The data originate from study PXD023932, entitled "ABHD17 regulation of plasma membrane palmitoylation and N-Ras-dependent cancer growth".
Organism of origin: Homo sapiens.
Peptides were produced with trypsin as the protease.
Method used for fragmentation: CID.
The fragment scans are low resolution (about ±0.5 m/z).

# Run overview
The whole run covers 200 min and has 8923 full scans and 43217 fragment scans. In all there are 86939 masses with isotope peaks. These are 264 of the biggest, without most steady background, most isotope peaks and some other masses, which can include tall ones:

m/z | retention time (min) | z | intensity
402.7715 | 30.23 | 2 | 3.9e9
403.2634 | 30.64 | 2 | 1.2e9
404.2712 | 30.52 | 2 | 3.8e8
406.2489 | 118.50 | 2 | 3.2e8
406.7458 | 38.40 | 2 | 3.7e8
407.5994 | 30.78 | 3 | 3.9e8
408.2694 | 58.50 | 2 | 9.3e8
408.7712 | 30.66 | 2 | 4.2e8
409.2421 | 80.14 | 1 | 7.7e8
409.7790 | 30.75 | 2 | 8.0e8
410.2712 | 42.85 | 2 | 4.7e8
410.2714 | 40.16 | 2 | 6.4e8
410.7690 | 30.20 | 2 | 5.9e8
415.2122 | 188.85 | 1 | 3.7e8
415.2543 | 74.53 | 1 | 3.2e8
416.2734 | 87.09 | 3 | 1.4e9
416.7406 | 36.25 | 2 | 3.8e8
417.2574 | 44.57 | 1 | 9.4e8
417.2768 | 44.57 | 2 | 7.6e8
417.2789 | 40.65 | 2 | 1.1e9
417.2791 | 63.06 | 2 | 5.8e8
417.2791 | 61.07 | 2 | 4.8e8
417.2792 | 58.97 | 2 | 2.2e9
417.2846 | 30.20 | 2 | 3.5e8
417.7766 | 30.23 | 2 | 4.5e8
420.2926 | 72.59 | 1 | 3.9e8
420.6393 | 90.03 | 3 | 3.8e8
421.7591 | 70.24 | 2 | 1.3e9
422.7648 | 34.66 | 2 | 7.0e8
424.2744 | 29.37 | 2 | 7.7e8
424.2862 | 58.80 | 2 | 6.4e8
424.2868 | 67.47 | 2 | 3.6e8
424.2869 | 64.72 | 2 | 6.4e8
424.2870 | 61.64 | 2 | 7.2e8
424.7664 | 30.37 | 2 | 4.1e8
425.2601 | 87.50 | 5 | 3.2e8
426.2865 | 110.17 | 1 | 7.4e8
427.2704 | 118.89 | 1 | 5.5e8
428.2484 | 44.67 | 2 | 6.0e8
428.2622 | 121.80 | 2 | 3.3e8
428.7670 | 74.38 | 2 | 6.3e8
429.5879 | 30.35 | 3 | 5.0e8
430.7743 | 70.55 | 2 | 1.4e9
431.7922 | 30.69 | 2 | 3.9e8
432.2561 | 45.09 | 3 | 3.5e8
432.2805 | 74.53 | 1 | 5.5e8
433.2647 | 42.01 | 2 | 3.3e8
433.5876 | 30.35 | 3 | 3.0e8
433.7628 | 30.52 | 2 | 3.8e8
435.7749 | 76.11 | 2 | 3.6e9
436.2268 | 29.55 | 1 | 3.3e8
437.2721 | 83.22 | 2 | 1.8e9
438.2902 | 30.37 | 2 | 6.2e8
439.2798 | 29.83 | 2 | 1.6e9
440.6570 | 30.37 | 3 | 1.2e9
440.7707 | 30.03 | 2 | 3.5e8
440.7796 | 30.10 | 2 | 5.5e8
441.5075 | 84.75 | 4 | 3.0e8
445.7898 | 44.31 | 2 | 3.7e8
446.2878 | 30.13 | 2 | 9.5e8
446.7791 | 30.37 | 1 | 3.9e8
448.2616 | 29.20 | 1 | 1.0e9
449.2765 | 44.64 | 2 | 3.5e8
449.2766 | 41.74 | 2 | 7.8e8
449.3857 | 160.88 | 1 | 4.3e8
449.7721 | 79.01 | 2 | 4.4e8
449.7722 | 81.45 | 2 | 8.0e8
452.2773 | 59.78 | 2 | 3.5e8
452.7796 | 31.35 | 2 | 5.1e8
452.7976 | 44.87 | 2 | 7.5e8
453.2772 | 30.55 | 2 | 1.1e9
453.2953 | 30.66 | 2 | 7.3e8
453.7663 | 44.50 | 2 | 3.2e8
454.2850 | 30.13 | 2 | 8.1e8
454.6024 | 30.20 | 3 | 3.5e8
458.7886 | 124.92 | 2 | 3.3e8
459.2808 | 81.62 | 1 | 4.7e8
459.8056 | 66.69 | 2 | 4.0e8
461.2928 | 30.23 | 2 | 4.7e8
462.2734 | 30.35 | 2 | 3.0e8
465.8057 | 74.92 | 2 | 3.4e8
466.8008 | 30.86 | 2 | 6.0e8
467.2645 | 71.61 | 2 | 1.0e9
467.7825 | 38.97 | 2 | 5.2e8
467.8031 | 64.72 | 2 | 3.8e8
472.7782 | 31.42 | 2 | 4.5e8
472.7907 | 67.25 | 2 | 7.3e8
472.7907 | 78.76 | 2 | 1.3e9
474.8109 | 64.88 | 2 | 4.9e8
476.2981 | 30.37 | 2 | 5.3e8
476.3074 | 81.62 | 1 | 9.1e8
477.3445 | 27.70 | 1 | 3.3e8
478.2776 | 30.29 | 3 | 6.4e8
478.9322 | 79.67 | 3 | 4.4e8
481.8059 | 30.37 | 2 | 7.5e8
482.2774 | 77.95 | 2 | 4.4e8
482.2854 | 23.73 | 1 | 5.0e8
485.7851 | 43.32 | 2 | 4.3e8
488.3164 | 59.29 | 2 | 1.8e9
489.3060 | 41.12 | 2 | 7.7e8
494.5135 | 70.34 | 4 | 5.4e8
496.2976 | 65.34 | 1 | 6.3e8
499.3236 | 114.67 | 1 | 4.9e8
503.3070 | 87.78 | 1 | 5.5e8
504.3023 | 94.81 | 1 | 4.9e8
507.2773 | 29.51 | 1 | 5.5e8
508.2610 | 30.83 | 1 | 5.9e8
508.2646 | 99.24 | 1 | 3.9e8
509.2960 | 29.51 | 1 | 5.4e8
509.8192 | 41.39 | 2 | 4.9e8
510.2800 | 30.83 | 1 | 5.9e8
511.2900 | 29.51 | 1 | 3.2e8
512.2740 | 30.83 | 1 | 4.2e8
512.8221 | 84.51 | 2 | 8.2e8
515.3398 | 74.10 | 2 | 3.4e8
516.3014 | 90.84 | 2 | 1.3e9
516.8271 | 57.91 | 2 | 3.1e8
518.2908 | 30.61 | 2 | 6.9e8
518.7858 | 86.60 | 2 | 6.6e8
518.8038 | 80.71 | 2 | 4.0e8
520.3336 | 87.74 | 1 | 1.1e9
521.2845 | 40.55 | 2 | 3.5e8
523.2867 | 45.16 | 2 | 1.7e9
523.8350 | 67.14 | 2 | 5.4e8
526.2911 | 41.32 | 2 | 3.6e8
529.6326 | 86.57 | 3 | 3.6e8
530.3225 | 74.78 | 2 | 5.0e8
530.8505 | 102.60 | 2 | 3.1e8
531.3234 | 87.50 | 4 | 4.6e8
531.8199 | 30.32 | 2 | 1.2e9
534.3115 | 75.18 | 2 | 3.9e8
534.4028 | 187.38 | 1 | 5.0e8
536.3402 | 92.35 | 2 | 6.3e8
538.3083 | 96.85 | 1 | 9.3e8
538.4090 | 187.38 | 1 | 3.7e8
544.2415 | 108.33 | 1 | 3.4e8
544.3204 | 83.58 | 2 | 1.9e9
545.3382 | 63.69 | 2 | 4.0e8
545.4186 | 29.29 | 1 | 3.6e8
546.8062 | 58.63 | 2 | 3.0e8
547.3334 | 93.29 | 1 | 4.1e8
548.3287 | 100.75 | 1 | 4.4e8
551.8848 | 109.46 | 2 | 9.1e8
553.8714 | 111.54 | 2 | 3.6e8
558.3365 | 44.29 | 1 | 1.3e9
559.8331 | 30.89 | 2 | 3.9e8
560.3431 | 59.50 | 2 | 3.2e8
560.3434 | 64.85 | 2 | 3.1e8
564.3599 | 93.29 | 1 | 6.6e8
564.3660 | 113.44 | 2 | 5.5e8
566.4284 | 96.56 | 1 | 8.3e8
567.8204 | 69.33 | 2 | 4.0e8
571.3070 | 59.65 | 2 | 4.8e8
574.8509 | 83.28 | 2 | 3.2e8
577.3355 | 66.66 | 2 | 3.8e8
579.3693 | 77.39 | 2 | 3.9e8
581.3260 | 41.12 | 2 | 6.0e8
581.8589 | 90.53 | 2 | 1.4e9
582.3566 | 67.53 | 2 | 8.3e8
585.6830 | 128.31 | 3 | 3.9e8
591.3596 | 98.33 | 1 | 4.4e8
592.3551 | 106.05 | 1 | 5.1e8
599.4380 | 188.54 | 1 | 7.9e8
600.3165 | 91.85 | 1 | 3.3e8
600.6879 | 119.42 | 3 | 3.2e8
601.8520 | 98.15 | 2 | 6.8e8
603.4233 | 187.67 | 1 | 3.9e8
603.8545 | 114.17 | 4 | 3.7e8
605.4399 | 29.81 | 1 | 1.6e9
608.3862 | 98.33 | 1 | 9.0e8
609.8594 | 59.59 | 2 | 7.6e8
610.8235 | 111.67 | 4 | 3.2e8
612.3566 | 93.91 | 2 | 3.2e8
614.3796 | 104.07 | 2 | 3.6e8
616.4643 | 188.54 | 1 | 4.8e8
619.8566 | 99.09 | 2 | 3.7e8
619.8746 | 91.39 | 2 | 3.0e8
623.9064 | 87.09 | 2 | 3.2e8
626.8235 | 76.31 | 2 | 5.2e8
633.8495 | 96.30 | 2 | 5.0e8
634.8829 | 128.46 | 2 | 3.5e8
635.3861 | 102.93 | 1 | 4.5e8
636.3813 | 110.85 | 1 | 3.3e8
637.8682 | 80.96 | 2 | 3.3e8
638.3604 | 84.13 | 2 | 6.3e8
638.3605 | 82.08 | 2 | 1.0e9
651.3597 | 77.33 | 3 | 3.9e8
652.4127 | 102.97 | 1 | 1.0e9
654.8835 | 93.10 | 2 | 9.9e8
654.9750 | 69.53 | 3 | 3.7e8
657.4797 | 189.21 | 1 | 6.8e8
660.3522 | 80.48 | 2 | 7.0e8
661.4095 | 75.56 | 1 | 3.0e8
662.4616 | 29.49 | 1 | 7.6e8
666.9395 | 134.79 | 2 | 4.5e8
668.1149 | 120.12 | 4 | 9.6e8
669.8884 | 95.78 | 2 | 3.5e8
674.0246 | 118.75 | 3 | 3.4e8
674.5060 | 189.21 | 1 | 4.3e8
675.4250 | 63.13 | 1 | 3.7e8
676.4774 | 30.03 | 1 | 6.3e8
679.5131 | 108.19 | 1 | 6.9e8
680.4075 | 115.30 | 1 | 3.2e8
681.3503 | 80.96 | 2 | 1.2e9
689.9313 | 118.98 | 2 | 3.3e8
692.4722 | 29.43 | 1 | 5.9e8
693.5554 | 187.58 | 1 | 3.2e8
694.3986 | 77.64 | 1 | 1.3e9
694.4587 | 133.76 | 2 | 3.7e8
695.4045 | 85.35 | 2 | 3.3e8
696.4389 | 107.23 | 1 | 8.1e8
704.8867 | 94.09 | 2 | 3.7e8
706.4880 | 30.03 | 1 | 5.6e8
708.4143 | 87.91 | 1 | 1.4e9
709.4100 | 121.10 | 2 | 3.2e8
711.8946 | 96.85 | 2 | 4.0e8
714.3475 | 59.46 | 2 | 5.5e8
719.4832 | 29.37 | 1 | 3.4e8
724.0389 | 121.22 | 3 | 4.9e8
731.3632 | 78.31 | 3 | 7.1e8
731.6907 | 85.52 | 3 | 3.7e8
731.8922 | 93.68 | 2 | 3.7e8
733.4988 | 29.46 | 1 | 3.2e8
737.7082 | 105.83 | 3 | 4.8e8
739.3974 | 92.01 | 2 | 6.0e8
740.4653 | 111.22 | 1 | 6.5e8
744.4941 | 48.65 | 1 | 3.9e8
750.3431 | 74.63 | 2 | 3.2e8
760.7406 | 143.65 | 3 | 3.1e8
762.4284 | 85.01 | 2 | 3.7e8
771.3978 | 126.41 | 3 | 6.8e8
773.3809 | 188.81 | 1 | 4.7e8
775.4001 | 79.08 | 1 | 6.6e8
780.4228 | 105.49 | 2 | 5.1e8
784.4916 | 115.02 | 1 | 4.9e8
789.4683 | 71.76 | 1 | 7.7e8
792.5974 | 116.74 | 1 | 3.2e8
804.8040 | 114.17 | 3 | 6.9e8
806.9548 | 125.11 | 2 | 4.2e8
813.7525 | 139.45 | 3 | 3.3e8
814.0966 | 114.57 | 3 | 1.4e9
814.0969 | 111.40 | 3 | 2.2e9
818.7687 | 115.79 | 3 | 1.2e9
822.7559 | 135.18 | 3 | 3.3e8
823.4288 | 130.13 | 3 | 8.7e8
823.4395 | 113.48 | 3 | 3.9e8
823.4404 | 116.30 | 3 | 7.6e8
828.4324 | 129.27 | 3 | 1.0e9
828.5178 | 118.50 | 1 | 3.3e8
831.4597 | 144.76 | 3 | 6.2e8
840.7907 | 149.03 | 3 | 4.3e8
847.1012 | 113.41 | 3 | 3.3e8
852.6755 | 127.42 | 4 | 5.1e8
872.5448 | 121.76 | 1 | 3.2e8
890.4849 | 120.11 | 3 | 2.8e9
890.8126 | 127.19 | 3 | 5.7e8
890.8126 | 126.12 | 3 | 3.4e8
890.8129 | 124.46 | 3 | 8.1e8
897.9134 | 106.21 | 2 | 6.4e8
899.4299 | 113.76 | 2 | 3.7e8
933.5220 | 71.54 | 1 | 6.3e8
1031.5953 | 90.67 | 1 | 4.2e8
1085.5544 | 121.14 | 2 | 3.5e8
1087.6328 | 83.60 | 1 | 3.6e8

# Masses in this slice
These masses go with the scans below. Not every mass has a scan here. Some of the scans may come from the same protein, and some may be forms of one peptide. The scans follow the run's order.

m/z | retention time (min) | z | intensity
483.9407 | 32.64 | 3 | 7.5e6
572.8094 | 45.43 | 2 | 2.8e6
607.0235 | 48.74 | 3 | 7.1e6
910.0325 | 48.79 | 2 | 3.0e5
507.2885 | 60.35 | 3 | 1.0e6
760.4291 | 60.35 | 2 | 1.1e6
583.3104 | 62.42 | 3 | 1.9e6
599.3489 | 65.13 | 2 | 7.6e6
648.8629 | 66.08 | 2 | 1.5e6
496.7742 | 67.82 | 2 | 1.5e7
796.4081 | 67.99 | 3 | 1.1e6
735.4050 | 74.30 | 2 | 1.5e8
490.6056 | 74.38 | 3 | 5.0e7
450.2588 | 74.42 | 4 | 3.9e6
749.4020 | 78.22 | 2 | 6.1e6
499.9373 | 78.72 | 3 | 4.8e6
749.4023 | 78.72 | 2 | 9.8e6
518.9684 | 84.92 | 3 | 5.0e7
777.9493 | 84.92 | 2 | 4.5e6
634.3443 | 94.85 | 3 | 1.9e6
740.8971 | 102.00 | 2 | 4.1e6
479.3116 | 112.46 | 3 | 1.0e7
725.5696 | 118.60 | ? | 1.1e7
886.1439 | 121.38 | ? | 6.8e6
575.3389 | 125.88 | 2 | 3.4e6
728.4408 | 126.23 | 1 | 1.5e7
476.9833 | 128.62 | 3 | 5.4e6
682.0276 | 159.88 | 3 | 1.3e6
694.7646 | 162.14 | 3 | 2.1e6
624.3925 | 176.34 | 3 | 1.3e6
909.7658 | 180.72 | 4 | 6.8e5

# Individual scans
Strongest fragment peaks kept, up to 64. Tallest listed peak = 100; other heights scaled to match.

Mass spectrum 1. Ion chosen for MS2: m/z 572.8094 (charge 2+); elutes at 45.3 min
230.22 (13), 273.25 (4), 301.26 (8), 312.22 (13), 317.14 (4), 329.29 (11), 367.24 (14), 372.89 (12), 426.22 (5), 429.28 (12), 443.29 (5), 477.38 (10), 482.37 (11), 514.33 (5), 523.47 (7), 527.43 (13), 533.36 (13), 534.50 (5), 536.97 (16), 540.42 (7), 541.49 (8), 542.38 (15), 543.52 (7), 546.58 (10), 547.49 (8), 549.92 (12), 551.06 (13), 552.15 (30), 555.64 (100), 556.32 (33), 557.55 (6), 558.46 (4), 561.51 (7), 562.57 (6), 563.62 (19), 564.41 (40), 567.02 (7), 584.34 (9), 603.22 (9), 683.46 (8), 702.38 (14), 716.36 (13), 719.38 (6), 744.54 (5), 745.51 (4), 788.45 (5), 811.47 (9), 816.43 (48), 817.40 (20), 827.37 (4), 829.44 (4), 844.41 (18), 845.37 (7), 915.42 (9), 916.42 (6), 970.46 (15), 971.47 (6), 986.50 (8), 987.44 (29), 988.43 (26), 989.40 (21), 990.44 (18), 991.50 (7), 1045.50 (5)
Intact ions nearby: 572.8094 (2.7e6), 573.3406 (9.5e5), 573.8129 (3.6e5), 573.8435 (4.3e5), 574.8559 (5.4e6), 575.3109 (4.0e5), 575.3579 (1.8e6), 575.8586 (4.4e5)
Identified fragments:
273.25: a1
301.26: b1
312.22: y3-NH3
329.29: y3
426.22: y4-NH3
429.28: b2
443.29: y4
514.33: a3
542.38: b3
543.52: b3+i
563.62: precursor-H2O^2
603.22: y5
702.38: b4
716.36: y6
788.45: a5
816.43: b5
817.40: b5+i
827.37: y7-NH3
844.41: y7
845.37: y7+i
970.46: b7
971.47: b7+i
Matches: {"[TMT6plex]-AQLC[Carbamidomethyl]NPGR": 0.99}

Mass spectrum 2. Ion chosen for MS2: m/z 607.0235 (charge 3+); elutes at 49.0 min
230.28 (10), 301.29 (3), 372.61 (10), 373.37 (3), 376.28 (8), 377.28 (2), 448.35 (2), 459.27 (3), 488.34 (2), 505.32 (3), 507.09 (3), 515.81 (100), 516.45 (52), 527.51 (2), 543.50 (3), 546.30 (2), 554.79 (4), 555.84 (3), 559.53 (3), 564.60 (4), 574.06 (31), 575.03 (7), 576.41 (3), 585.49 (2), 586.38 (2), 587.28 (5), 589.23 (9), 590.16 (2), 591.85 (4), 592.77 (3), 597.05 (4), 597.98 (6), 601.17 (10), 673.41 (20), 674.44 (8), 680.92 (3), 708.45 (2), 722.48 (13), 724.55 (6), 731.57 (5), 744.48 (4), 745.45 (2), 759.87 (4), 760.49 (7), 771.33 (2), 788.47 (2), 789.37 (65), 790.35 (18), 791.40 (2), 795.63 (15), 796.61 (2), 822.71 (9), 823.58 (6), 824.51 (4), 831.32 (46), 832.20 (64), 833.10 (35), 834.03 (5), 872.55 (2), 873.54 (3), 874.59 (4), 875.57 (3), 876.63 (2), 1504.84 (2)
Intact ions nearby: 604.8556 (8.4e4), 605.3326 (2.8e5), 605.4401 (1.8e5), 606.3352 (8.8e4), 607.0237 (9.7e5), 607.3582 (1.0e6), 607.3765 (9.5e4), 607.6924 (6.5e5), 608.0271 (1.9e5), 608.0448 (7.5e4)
Identified fragments:
230.28: b3^2
301.29: b1
376.28: y1
377.28: y1+i
459.27: b3
488.34: y2-NH3
505.32: y2
515.81: y5^2
574.06: b7^2
576.41: y3
587.28: b4
601.17: precursor-H2O^3
673.41: y4
680.92: y8^2
722.48: b10^2
724.55: y9^2
759.87: y10^2
789.37: b6
790.35: b6+i
Matches: {"[TMT6plex]-AASQSDK[TMT6plex]PAEK[TMT6plex]": 0.99}

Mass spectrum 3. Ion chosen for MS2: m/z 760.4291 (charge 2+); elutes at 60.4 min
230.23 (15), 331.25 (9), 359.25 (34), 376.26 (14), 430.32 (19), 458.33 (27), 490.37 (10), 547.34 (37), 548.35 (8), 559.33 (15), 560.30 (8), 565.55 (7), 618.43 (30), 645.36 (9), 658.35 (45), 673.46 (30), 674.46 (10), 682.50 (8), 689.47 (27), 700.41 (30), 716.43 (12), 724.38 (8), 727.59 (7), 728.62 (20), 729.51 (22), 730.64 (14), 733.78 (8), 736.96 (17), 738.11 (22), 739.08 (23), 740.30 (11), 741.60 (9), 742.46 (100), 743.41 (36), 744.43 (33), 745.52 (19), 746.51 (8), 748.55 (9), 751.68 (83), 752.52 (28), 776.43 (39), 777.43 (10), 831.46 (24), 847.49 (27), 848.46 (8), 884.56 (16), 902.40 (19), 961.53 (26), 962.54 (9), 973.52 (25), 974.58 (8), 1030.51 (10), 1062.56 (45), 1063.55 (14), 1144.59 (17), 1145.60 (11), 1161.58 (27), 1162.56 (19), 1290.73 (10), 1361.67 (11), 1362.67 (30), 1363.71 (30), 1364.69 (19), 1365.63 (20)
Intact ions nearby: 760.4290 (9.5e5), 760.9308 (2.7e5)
Identified fragments:
331.25: a1
359.25: b1
376.26: y1
430.32: a2
458.33: b2
490.37: y2
547.34: y3
548.35: y3+i
559.33: b3
618.43: y4
645.36: a4
673.46: b4
674.46: b4+i
689.47: y5
716.43: a5
727.59: b5-NH3
751.68: precursor-H2O^2
776.43: y6
777.43: y6+i
831.46: b6
847.49: y7
848.46: y7+i
884.56: b7-H2O
902.40: b7
961.53: y8
962.54: y8+i
973.52: b8
974.58: b8+i
1030.51: b9
1062.56: y9
1063.55: y9+i
1144.59: b10
1145.60: b10+i
1161.58: y10
1162.56: y10+i
Matches: {"[TMT6plex]-EVTNASAAGNK[TMT6plex]": 0.99}

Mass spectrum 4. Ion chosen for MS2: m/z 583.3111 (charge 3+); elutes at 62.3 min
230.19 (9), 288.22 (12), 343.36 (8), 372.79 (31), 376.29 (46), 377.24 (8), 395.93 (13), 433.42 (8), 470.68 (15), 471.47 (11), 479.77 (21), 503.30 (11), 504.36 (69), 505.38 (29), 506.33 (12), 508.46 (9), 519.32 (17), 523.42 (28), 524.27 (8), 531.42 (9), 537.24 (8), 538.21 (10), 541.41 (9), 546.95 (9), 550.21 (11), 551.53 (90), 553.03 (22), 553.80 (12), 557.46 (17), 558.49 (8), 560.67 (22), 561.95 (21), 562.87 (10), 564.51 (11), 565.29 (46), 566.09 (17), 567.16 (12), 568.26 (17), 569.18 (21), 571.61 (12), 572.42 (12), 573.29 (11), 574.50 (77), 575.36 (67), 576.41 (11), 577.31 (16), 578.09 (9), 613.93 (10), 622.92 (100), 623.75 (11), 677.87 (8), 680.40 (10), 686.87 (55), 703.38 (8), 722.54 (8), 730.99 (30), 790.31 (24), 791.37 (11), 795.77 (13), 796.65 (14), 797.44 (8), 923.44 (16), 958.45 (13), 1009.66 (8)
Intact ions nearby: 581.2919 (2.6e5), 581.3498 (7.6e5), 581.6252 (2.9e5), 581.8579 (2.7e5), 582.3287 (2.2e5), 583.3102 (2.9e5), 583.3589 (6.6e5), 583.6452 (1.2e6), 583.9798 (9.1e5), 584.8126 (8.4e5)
Identified fragments:
288.22: b2
376.29: y1
377.24: y1+i
395.93: y5^2
479.77: b9^2 or y7-H2O^2
504.36: y2
505.38: y2+i
523.42: b10^2 or b5-H2O
541.41: b5
569.18: y8^2
622.92: b12^2
677.87: b13-H2O^2
686.87: b13^2
703.38: y4
730.99: y12^2
790.31: y5
791.37: y5+i
958.45: b9
Matches: {"MRPGVAC[Carbamidomethyl]SVSQAQK[TMT6plex]": 0.99}

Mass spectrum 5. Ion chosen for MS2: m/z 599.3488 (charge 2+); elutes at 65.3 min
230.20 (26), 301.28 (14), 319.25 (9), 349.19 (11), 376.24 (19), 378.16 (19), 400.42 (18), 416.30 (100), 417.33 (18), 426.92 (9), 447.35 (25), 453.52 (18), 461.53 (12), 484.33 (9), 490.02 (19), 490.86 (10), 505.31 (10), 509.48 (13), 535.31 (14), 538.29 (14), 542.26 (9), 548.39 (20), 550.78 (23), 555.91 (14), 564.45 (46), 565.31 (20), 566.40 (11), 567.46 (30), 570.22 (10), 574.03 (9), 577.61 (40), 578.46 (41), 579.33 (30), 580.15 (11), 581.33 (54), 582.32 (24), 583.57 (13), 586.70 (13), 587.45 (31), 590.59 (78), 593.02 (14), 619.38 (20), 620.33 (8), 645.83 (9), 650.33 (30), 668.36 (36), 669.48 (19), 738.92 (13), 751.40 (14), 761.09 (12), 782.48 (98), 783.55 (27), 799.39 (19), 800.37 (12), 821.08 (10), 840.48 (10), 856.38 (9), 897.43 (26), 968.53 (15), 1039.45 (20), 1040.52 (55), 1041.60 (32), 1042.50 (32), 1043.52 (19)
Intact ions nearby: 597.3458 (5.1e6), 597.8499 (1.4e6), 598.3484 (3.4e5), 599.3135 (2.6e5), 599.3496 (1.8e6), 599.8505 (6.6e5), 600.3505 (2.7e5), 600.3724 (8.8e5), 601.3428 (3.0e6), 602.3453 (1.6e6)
Identified fragments:
301.28: b1
376.24: y1
416.30: b2
417.33: b2+i
447.35: y2
548.39: y3
579.33: b3
580.15: b3+i
590.59: precursor-H2O^2
619.38: y4
620.33: y4+i
650.33: b4
751.40: b5
782.48: y5
783.55: y5+i
897.43: y6
Matches: {"[TMT6plex]-ADYATAK[TMT6plex]": 0.99}

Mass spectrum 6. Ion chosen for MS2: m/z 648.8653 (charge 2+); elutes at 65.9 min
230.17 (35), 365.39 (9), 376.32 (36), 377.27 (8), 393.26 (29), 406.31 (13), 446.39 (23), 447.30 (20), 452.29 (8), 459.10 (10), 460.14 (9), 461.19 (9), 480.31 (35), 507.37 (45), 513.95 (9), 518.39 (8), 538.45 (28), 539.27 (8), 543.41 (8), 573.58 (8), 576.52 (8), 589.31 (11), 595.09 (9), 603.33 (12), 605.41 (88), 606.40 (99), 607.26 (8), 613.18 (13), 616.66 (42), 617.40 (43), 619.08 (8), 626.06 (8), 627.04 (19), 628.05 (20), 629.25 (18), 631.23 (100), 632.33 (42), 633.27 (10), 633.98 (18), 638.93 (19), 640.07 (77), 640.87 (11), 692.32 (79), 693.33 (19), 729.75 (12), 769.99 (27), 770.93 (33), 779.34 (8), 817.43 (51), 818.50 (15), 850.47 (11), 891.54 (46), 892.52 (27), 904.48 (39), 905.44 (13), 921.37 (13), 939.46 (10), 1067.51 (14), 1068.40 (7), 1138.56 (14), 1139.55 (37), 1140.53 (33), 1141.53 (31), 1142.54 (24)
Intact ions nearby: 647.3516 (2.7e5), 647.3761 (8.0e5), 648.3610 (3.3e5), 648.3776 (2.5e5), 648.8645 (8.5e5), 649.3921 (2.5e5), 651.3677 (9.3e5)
Identified fragments:
365.39: a1
376.32: y1
377.27: y1+i
393.26: b1
447.30: y2
452.29: a2
480.31: b2
518.39: y3
605.41: y4
640.07: precursor-H2O^2
692.32: b4
693.33: b4+i
779.34: b5
817.43: y6
818.50: y6+i
850.47: b6
904.48: y7
905.44: y7+i
921.37: b7
Matches: {"[TMT6plex]-YSPDSAAK[TMT6plex]": 0.99}

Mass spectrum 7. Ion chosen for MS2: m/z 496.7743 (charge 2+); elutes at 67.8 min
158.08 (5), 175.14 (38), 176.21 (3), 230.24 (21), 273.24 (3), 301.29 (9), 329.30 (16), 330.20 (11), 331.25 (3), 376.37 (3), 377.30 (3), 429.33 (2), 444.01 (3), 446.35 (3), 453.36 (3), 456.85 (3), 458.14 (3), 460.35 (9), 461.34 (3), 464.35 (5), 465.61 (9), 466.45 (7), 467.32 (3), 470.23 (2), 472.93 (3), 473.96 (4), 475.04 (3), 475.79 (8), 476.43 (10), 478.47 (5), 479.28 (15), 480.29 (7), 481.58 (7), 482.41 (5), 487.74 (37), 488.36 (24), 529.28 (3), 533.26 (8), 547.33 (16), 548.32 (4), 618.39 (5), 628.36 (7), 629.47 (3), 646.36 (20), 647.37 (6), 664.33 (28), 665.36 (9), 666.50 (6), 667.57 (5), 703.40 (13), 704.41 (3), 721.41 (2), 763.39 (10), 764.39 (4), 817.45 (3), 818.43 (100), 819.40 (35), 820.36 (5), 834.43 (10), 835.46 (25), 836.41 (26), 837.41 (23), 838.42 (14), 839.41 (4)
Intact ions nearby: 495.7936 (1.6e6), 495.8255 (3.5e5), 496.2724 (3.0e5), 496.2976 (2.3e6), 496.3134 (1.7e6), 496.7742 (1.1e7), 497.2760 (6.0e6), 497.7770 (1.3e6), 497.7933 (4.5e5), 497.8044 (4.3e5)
Identified fragments:
158.08: y1-NH3
175.14: y1
301.29: a1
329.30: b1
446.35: y4
460.35: b2
461.34: b2+i
487.74: precursor-H2O^2
529.28: b3-H2O
533.26: y5
547.33: b3
548.32: b3+i
618.39: a4
628.36: b4-H2O
629.47: b4-H2O+i
646.36: b4
664.33: y6
665.36: y6+i
703.40: b5
704.41: b5+i
818.43: b6
819.40: b6+i
Matches: {"[TMT6plex]-VMSVGDR": 0.99}

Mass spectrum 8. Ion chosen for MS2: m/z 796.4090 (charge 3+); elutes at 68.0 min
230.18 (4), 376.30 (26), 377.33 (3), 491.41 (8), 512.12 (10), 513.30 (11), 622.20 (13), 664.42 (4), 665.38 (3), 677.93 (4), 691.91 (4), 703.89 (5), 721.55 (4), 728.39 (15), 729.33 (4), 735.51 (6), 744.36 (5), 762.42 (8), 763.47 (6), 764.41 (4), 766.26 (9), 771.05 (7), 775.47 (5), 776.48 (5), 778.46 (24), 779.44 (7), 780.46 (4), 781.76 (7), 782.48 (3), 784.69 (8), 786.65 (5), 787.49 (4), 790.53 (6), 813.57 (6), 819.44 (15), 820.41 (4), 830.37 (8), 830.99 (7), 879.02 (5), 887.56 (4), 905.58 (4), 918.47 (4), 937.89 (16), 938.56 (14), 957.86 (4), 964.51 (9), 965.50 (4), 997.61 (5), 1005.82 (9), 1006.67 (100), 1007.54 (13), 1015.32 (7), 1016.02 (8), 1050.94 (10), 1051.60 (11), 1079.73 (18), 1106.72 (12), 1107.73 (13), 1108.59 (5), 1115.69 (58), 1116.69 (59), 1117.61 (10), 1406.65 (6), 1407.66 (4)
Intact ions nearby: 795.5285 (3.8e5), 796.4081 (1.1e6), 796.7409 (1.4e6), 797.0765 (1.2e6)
Identified fragments:
376.30: y1
377.33: y1+i
491.41: y2 or b7^2
513.30: b3
691.91: b11^2
703.89: y12^2
728.39: b5
729.33: b5+i
735.51: b12^2
744.36: y5-H2O
762.42: y5
784.69: b13^2
813.57: b14^2
819.44: y6
820.41: y6+i
830.37: y14^2
887.56: y15^2
905.58: b16^2
918.47: y7
937.89: y16^2
964.51: b7-NH3
965.50: b7-NH3+i
997.61: b18-H2O^2
1006.67: b18^2
1050.94: y18^2
1406.65: y12
1407.66: y12+i
Matches: {"[TMT6plex]-GPETNPRPGSC[Carbamidomethyl]SVGPSSDK[TMT6plex]": 0.99}

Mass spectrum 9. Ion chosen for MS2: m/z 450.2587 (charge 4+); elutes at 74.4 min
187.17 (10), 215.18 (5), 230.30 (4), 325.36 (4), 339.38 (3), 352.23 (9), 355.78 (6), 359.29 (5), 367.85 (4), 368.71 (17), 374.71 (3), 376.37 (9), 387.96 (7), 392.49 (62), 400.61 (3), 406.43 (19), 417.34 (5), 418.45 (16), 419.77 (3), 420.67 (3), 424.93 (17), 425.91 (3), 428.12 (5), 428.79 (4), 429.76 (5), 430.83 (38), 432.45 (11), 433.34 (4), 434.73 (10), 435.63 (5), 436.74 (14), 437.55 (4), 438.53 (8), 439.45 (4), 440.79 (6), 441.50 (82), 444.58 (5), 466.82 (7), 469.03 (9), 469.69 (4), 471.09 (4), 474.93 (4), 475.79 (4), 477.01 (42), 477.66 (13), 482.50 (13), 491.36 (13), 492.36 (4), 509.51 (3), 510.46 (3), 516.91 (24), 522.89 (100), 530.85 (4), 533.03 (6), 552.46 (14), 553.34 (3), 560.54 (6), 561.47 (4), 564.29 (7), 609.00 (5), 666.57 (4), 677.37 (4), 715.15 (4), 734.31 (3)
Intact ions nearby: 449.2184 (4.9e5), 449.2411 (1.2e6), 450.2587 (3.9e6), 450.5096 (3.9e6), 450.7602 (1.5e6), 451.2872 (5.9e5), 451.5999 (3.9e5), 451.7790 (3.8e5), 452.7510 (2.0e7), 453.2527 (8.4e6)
Identified fragments:
187.17: a2
215.18: b2
352.23: b3
376.37: y1
418.45: b8^2
424.93: y3^2
436.74: b10^3
482.50: y4^2
491.36: y2
492.36: y2+i
552.46: y6-H2O^2
564.29: b5
677.37: b6
734.31: b7
Matches: {"TLHPDLGTDK[TMT6plex]DK[TMT6plex]": 0.99}

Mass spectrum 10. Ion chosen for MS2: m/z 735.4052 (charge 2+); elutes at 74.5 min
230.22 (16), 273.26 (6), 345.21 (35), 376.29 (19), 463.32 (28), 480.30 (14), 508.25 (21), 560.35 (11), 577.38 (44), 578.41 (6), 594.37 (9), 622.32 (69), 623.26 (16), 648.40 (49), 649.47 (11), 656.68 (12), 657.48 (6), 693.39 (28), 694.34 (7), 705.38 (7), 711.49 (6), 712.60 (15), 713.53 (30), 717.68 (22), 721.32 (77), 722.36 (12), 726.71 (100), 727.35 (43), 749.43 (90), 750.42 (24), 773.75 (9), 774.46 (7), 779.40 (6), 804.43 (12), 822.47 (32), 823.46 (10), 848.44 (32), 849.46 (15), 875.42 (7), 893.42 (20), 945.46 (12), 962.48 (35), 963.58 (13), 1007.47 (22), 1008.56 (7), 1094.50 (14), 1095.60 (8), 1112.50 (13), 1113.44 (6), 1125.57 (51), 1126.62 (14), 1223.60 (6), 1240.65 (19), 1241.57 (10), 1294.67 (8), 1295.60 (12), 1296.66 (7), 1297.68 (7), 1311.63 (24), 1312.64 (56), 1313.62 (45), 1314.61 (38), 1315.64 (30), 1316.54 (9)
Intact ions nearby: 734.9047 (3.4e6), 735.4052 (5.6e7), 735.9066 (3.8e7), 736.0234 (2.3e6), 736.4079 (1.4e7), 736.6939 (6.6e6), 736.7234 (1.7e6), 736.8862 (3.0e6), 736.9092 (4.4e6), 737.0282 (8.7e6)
Identified fragments:
345.21: b1
376.29: y1
463.32: y2
480.30: a2
508.25: b2
560.35: y3-NH3
577.38: y3
578.41: y3+i
594.37: a3
622.32: b3
623.26: b3+i
648.40: y4
649.47: y4+i
693.39: a4
721.32: b4
722.36: b4+i
726.71: precursor-H2O^2
727.35: precursor-NH3^2
749.43: y5
750.42: y5+i
804.43: b5-H2O
822.47: b5
823.46: b5+i
848.44: y6
849.46: y6+i
875.42: b6-H2O
893.42: b6
945.46: y7-NH3
962.48: y7
963.58: y7+i
1007.47: b7
1008.56: b7+i
1094.50: b8
1095.60: b8+i
1125.57: y8
1126.62: y8+i
Matches: {"[TMT6plex]-DYNVTANSK[TMT6plex]": 0.99}

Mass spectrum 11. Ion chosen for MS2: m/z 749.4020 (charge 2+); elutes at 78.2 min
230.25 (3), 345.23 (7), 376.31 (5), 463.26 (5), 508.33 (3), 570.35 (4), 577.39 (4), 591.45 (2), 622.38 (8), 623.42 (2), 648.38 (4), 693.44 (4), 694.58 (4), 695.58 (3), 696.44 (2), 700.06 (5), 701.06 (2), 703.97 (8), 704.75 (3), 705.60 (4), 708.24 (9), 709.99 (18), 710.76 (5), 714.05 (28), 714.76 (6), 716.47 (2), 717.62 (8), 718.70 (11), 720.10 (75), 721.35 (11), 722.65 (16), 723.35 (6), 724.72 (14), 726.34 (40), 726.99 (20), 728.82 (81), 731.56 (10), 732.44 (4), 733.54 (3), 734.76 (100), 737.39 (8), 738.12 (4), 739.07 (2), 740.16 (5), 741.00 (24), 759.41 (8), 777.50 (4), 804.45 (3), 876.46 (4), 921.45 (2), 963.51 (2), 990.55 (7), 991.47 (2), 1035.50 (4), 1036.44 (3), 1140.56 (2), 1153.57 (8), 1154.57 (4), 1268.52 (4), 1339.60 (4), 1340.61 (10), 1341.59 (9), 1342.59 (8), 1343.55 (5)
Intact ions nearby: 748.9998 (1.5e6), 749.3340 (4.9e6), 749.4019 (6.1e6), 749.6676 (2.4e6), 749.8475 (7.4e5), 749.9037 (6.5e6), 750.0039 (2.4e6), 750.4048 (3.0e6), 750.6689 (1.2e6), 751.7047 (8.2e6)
Identified fragments:
345.23: b1
376.31: y1
463.26: y2
508.33: b2
577.39: y3
622.38: b3
623.42: b3+i
648.38: y4
693.44: a4
721.35: b4
759.41: y5-H2O
777.50: y5
876.46: y6
921.45: b6
990.55: y7
991.47: y7+i
1035.50: b7
1036.44: b7+i
1153.57: y8
1154.57: y8+i
Matches: {"[TMT6plex]-DYNVT[Formyl]ANSK[TMT6plex]": 0.40}

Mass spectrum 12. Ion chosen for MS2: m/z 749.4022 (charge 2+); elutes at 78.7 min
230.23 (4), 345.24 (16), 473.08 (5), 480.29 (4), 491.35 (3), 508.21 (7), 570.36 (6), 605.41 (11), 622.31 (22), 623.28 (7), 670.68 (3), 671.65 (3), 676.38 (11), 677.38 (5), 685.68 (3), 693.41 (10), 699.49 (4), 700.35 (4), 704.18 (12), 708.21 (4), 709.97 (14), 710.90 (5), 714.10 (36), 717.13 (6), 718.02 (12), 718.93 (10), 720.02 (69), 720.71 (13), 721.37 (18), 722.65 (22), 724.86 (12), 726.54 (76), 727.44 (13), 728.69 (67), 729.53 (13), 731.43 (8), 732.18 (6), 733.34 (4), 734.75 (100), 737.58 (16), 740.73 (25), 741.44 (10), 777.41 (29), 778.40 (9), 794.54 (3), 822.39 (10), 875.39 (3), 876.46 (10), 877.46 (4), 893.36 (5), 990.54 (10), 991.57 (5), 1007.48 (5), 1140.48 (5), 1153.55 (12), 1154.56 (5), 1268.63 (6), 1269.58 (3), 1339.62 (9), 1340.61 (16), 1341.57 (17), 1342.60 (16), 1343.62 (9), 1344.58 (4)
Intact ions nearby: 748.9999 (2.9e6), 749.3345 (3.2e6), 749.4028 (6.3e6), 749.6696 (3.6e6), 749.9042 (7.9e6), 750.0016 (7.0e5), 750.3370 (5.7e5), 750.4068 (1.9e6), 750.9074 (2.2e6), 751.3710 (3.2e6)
Compared with scan 10, this peptide measures about 27.99 Da heavier. Recurring here: that scan's b1, b2, b3, b4, b5, b6 and b7. Shifted by that mass: that scan's y2 to 491.35, y3 to 605.41, y4 to 676.38, y5 to 777.41, y6 to 876.46.
Identified fragments:
345.24: b1
480.29: a2
491.35: y2
508.21: b2
605.41: y3
622.31: b3
623.28: b3+i
676.38: y4
677.38: y4+i
693.41: a4
721.37: b4
740.73: precursor-H2O^2
777.41: y5
778.40: y5+i
822.39: b5
875.39: b6-H2O
876.46: y6
877.46: y6+i
893.36: b6
990.54: y7
991.57: y7+i
1007.48: b7
1153.55: y8
1154.56: y8+i
Matches: {"[TMT6plex]-DYNVTANS[Formyl]K[TMT6plex]": 0.90}

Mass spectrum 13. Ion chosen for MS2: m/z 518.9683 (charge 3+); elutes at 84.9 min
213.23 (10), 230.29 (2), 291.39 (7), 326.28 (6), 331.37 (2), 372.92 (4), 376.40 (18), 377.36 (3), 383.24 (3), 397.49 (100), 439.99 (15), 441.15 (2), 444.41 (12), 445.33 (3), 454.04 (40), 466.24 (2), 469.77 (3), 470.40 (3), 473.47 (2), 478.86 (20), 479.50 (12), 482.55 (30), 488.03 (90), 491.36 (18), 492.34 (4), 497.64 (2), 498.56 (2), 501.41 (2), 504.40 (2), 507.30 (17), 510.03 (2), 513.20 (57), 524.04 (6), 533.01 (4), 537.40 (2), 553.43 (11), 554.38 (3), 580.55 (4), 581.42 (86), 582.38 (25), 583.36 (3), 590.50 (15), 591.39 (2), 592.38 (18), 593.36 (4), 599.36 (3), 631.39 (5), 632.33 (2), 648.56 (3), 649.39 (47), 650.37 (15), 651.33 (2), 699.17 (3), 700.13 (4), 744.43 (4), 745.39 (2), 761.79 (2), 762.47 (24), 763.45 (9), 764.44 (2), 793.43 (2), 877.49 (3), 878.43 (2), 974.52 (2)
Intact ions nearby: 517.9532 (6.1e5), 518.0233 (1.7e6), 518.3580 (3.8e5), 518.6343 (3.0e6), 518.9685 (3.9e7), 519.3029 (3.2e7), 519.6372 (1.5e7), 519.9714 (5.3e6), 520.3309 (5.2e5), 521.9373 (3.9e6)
Identified fragments:
291.39: b3^2
376.40: y1
377.36: y1+i
397.49: b5^2
444.41: b2
445.33: b2+i
454.04: b6^2
478.86: y7-H2O^2
482.55: b7^2
488.03: y7^2
491.36: y2
492.34: y2+i
513.20: precursor-H2O^3
533.01: b8^2
553.43: a3
581.42: b3
582.38: b3+i
590.50: b9^2
592.38: y3
593.36: y3+i
631.39: y4-H2O
632.33: y4-H2O+i
649.39: y4
650.37: y4+i
762.47: y5
763.45: y5+i
877.49: y6
878.43: y6+i
Matches: {"[TMT6plex]-TLHPDLGTDK[TMT6plex]": 0.99}

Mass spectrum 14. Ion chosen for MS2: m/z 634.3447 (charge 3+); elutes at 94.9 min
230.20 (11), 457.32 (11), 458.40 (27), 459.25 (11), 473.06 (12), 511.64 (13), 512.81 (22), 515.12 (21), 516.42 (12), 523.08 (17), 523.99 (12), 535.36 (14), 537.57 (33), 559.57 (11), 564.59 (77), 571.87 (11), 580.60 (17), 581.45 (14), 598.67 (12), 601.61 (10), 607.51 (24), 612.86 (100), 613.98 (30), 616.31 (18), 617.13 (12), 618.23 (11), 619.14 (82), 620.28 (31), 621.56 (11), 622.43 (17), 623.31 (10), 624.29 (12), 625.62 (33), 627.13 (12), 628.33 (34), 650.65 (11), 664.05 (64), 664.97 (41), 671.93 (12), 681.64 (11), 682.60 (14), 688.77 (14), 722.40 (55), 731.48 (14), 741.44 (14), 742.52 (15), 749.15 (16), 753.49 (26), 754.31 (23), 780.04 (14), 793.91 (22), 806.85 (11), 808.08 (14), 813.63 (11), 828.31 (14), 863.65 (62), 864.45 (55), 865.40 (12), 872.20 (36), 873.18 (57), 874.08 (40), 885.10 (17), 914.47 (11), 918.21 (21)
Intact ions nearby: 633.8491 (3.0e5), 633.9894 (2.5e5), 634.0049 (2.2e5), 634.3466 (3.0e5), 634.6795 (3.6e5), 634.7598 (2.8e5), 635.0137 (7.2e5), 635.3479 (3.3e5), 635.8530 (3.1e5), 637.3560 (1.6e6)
Identified fragments:
458.40: b2
459.25: b2+i
473.06: b4^2
537.57: b5^2
628.33: precursor-H2O^3
722.40: y10^2
741.44: y6
780.04: y11^2
828.31: y7
Matches: {"[TMT6plex]-LDK[TMT6plex]EESPAPWDR": 0.98}

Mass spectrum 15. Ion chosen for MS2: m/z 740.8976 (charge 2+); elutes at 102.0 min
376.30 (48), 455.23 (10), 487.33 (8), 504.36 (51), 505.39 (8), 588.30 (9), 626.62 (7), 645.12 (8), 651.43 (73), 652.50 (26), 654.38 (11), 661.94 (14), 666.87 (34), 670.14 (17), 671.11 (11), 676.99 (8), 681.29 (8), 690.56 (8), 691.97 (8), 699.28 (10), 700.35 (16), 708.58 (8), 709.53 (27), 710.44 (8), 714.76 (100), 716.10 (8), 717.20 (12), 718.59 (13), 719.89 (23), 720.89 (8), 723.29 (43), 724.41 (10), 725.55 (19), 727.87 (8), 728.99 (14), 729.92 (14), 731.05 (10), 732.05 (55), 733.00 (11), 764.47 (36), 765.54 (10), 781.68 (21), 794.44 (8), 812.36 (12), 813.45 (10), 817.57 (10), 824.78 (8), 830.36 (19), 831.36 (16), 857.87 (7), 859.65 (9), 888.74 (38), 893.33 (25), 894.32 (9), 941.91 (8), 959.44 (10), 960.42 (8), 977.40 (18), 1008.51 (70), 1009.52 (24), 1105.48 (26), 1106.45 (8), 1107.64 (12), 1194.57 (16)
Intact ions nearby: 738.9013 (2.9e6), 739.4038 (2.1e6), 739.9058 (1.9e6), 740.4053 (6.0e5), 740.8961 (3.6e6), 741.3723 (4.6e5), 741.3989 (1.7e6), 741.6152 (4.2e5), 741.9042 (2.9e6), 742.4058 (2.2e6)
Identified fragments:
376.30: y1
455.23: b5-H2O
487.33: y2-NH3
504.36: y2
505.39: y2+i
588.30: b6
651.43: y3
652.50: y3+i
661.94: y9^2
681.29: y10-H2O^2
690.56: y10^2
699.28: b7-H2O
700.35: b7-NH3
717.20: b7
732.05: precursor-H2O^2
764.47: y4
765.54: y4+i
812.36: b8-H2O
830.36: b8
959.44: b9-H2O
977.40: b9
1008.51: y6
1009.52: y6+i
1105.48: b10
1106.45: b10+i
1107.64: y7
1194.57: y8
Matches: {"TGQSVDELFQK[TMT6plex]": 0.99}

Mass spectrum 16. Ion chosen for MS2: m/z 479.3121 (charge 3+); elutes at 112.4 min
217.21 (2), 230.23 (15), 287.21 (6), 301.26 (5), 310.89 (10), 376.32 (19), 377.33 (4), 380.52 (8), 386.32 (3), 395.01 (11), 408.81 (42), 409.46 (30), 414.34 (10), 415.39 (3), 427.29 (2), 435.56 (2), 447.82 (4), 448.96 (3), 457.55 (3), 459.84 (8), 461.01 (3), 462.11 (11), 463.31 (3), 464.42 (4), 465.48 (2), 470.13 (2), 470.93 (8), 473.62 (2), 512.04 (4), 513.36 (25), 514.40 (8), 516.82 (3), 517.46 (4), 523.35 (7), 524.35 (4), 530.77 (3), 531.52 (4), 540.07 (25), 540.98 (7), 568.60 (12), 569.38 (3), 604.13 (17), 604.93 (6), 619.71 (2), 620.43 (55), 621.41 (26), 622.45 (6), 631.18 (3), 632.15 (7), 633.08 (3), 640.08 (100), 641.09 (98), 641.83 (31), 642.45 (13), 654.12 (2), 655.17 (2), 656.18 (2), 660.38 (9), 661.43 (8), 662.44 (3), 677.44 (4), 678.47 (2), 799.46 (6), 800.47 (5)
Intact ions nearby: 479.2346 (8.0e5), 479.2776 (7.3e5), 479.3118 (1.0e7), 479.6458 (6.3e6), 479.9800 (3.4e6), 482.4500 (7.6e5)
Identified fragments:
301.26: b1
310.89: y3^2
376.32: y1
377.33: y1+i
386.32: a2
408.81: b5^2
414.34: b2
415.39: b2+i
462.11: y5^2
513.36: b3
514.40: b3+i
523.35: y2
568.60: y7^2
620.43: y3
621.41: y3+i
642.45: b4-H2O
660.38: b4
Matches: {"[TMT6plex]-AIVFRPFK[TMT6plex]": 0.99}

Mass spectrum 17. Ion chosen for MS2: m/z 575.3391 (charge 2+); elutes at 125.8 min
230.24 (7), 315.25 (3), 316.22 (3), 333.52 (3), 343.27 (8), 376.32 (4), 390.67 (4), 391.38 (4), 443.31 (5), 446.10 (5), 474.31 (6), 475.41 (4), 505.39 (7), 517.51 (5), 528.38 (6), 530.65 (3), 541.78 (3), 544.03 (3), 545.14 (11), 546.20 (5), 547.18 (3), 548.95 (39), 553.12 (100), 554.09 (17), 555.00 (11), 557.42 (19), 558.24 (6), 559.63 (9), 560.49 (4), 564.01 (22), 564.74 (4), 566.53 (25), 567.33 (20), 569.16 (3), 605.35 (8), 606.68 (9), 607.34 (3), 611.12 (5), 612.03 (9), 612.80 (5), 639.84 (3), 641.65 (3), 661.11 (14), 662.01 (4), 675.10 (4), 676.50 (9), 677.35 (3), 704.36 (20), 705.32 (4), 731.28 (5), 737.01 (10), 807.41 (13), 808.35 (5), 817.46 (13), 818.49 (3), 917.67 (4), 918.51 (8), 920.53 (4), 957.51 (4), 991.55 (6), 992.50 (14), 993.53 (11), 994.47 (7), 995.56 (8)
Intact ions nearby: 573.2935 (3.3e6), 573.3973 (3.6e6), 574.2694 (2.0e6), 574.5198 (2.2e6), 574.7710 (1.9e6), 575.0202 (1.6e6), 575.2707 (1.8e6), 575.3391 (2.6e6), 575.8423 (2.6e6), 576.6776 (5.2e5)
Identified fragments:
343.27: b1
474.31: b2
528.38: y5-NH3
566.53: precursor-H2O^2
605.35: b3
676.50: y6
677.35: y6+i
704.36: b4
705.32: b4+i
807.41: y7
808.35: y7+i
817.46: b5
818.49: b5+i
918.51: b6
957.51: b7-H2O
Matches: {"[TMT6plex]-LMMVLTGR": 0.99}

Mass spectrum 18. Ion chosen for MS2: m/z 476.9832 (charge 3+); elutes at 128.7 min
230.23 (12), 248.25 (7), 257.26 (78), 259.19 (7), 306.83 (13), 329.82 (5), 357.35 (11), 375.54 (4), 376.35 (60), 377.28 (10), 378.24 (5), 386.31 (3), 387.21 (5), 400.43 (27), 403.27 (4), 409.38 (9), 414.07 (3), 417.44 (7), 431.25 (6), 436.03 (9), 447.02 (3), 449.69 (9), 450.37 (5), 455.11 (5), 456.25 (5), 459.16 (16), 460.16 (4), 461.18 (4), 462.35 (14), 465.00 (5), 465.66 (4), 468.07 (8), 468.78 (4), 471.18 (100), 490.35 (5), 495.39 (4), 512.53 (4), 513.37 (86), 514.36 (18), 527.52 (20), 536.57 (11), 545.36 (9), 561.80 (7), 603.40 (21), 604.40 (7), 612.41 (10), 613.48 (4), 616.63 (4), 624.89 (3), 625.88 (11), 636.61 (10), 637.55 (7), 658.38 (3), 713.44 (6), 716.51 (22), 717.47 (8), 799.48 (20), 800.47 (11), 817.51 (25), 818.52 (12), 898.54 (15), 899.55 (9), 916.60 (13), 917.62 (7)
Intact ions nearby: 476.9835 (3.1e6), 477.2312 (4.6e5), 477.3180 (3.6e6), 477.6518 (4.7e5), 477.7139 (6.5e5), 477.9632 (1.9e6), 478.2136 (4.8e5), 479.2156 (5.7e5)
Identified fragments:
257.26: y2^2
306.83: y3^2
357.35: y4^2
376.35: y1
377.28: y1+i
400.43: b5-H2O^2
409.38: b5^2
459.16: b6^2
462.35: a2
471.18: precursor-H2O^3
490.35: b2
513.37: y2
514.36: y2+i
527.52: b7^2
603.40: b3
604.40: b3+i
612.41: y3
613.48: y3+i
713.44: y4
716.51: b4
717.47: b4+i
799.48: b5-H2O
800.47: b5-H2O+i
817.51: b5
818.52: b5+i
916.60: b6
917.62: b6+i
Matches: {"[TMT6plex]-LFLLTVHK[TMT6plex]": 0.99}

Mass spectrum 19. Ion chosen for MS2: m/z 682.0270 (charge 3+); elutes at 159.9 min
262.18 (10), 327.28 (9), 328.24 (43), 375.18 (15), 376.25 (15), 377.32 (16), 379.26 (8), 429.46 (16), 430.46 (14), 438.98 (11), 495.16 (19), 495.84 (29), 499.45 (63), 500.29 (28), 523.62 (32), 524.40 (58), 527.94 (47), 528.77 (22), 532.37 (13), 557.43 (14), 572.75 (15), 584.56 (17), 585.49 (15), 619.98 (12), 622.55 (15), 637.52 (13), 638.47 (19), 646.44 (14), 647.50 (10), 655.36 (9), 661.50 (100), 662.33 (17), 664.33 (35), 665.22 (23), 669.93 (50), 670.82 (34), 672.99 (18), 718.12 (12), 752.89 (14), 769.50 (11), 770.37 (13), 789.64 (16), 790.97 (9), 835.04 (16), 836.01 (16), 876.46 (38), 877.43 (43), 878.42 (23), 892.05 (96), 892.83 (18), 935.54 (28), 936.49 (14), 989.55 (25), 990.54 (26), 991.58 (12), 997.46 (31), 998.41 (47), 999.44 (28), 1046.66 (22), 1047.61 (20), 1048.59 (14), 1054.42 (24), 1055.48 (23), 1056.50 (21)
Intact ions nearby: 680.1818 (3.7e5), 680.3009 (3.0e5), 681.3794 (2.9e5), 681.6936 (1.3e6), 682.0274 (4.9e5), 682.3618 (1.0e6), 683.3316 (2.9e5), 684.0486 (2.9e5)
Identified fragments:
262.18: y2
375.18: y3
499.45: y8^2
523.62: b8^2
527.94: y9^2
584.56: y10^2
646.44: b4
664.33: y5-H2O
835.04: b13^2
876.46: b6
989.55: b7
997.46: y8
1046.66: b8
1054.42: y9
Matches: {"[TMT6plex]-VGLFTEIGPMSC[Carbamidomethyl]FISR with an M+1 precursor": 0.99}

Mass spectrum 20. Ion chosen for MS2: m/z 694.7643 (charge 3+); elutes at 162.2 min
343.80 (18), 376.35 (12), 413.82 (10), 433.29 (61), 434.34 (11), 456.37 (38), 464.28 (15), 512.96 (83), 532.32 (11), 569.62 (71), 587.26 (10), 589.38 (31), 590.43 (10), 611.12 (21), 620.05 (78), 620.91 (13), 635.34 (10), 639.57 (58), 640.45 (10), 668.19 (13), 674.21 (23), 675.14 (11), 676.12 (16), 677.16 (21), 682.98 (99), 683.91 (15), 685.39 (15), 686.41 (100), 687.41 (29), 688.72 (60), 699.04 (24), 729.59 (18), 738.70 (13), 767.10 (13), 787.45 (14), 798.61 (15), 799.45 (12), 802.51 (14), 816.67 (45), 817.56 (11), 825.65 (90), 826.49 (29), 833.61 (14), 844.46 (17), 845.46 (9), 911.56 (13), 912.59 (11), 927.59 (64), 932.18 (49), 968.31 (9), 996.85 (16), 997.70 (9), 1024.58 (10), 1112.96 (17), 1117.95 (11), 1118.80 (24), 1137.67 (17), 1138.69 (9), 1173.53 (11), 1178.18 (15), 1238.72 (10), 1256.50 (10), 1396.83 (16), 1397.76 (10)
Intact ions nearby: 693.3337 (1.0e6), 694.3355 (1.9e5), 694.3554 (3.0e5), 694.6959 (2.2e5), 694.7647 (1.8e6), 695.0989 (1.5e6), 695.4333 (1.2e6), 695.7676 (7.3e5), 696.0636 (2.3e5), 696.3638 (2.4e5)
Identified fragments:
343.80: y5^2
376.35: y1
433.29: y2
434.34: y2+i
456.37: b2-H2O or b6^2
512.96: b7^2
532.32: y3
569.62: b8^2
587.26: b3
589.38: y4
590.43: y4+i
620.05: b9^2
639.57: b10-H2O^2
686.41: y5
687.41: y5+i
688.72: precursor-H2O^3
699.04: b11^2
767.10: b13-H2O^2
787.45: y6
798.61: b5
816.67: b14-H2O^2
825.65: b14^2
844.46: y7
845.46: y7+i
911.56: b6
1024.58: b7
1137.67: b8
1138.69: b8+i
1238.72: b9
1396.83: b11
1397.76: b11+i
Matches: {"[TMT6plex]-MLLPNILLTGTPGVGK[TMT6plex]": 0.99}

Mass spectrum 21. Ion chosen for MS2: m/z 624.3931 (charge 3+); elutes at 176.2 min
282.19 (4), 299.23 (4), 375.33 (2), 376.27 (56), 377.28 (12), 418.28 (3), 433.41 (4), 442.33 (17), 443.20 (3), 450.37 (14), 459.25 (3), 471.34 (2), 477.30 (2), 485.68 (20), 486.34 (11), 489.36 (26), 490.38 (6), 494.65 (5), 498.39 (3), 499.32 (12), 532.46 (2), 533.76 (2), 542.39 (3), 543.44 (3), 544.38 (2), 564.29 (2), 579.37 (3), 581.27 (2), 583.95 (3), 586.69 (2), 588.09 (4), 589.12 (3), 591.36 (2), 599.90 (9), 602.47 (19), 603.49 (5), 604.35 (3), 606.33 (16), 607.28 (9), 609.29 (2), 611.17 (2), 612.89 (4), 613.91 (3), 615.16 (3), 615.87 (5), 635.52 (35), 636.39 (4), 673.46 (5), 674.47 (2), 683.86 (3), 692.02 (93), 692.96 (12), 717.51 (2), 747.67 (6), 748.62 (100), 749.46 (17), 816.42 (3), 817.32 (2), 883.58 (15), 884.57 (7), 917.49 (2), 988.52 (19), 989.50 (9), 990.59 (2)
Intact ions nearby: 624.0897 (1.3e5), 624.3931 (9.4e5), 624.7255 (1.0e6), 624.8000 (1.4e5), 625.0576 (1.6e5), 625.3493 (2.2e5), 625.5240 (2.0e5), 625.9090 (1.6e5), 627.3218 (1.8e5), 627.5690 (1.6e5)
Identified fragments:
376.27: y1
377.28: y1+i
418.28: b2
442.33: y6^2
450.37: b6-H2O^2
459.25: b6^2
471.34: y2-H2O
485.68: b7-H2O^2
489.36: y2
490.38: y2+i
543.44: b8^2
599.90: b9^2
602.47: y3
603.49: y3+i
635.52: b10^2
673.46: y4
674.47: y4+i
692.02: b11^2
717.51: b4
748.62: b12^2
816.42: b5
817.32: b5+i
883.58: y6
884.57: y6+i
917.49: b6
988.52: b7
989.50: b7+i
Matches: {"[TMT6plex]-MGLWVTAPIALLK[TMT6plex]": 0.99}

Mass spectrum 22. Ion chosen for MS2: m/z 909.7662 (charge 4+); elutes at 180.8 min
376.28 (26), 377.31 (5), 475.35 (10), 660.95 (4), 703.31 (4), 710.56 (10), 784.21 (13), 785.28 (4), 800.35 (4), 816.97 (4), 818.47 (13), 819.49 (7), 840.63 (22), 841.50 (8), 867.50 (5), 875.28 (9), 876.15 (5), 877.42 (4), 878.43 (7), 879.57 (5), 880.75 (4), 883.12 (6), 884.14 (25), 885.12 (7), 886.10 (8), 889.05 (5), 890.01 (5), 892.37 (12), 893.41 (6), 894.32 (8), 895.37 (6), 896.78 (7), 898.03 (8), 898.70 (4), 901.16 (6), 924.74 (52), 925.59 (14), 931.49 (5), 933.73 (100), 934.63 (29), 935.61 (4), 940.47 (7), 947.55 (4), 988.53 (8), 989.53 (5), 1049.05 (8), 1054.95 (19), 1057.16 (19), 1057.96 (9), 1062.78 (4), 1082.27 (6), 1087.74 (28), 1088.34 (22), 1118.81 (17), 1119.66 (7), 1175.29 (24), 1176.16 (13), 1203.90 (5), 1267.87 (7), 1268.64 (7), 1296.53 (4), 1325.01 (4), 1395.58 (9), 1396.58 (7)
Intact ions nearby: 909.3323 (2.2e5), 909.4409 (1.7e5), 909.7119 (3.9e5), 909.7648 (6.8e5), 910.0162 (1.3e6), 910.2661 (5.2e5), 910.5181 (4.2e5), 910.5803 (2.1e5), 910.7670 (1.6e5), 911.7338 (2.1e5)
Identified fragments:
376.28: y1
377.31: y1+i
475.35: y2
660.95: b8^2
703.31: y4
710.56: b9^2
784.21: b10^2
818.47: y5
819.49: y5+i
840.63: b11^2
884.14: b12^2
886.10: y14^2
924.74: b13-H2O^2
931.49: y6
933.73: b13^2
988.53: y7
989.53: y7+i
1118.81: b16^2
1175.29: b17^2
1203.90: b18^2
1267.87: b19^2
1325.01: b20^2
Matches: {"[TMT6plex]-GLYGIK[TMT6plex]DDVFLSVPC[Carbamidomethyl]ILGQNGIS[Formyl]DLVK[TMT6plex]": 0.85}

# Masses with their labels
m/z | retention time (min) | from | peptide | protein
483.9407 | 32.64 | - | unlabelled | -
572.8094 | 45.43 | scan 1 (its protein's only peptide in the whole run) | [TMT6plex]-AQLC[Carbamidomethyl]NPGR | OPA3 (rests on one peptide)
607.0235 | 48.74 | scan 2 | [TMT6plex]-AASQSDK[TMT6plex]PAEK[TMT6plex] | EVL
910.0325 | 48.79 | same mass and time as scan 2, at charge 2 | [TMT6plex]-AASQSDK[TMT6plex]PAEK[TMT6plex] | EVL
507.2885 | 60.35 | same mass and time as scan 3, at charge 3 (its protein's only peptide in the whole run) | [TMT6plex]-EVTNASAAGNK[TMT6plex] | POLD3 (rests on one peptide)
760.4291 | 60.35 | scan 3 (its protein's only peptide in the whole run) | [TMT6plex]-EVTNASAAGNK[TMT6plex] | POLD3 (rests on one peptide)
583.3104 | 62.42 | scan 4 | MRPGVAC[Carbamidomethyl]SVSQAQK[TMT6plex] | RPL9
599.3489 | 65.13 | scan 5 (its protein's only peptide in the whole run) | [TMT6plex]-ADYATAK[TMT6plex] | NPDC1 (rests on one peptide)
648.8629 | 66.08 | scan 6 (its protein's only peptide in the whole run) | [TMT6plex]-YSPDSAAK[TMT6plex] | LY75 (rests on one peptide)
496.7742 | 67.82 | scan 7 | [TMT6plex]-VMSVGDR | RAB24
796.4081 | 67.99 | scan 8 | [TMT6plex]-GPETNPRPGSC[Carbamidomethyl]SVGPSSDK[TMT6plex] | SEMA4A
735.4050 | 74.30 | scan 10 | [TMT6plex]-DYNVTANSK[TMT6plex] | LDHA
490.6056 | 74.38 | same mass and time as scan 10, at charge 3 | [TMT6plex]-DYNVTANSK[TMT6plex] | LDHA
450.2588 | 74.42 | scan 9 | TLHPDLGTDK[TMT6plex]DK[TMT6plex] | LDHA
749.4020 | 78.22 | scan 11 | [TMT6plex]-DYNVT[Formyl]ANSK[TMT6plex] (only a guess) | LDHA, if the peptide is right
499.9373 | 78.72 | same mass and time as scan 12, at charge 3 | [TMT6plex]-DYNVTANS[Formyl]K[TMT6plex] | LDHA
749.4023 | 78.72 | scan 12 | [TMT6plex]-DYNVTANS[Formyl]K[TMT6plex] | LDHA
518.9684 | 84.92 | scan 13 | [TMT6plex]-TLHPDLGTDK[TMT6plex] | LDHA
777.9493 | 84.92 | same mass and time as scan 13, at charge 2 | [TMT6plex]-TLHPDLGTDK[TMT6plex] | LDHA
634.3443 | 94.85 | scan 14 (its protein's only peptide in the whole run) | [TMT6plex]-LDK[TMT6plex]EESPAPWDR | LILRB4 (rests on one peptide)
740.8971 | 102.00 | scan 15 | TGQSVDELFQK[TMT6plex] | RAB24
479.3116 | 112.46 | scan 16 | [TMT6plex]-AIVFRPFK[TMT6plex] | POLR2G
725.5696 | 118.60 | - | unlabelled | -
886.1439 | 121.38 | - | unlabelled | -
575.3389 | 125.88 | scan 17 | [TMT6plex]-LMMVLTGR | CHST11
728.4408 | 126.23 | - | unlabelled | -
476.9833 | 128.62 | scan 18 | [TMT6plex]-LFLLTVHK[TMT6plex] | BTK
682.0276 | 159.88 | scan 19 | [TMT6plex]-VGLFTEIGPMSC[Carbamidomethyl]FISR with an M+1 precursor | POLR2G
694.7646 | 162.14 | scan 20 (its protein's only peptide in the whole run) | [TMT6plex]-MLLPNILLTGTPGVGK[TMT6plex] | AK6 (rests on one peptide)
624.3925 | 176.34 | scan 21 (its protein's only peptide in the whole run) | [TMT6plex]-MGLWVTAPIALLK[TMT6plex] | CDIPT (rests on one peptide)
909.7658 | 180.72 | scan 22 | [TMT6plex]-GLYGIK[TMT6plex]DDVFLSVPC[Carbamidomethyl]ILGQNGIS[Formyl]DLVK[TMT6plex] | LDHA

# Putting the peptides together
- Scans 7 and 15: 2 peptides of Ras-related protein Rab-24 (RAB24, Q969Q5). These scans cover residues 49-55 and 157-167 of its 203 residues.
- Scans 9, 10, 12, 13 and 22: 4 peptides of L-lactate dehydrogenase A chain (LDHA, P00338). These scans cover residues 82-90, 213-224 and 279-305 of its 332 residues. Scan 11 may belong here too.
- Scans 16 and 19: 2 peptides of DNA-directed RNA polymerase II subunit RPB7 (POLR2G, P62487). These scans cover residues 74-81 and 95-110 of its 172 residues.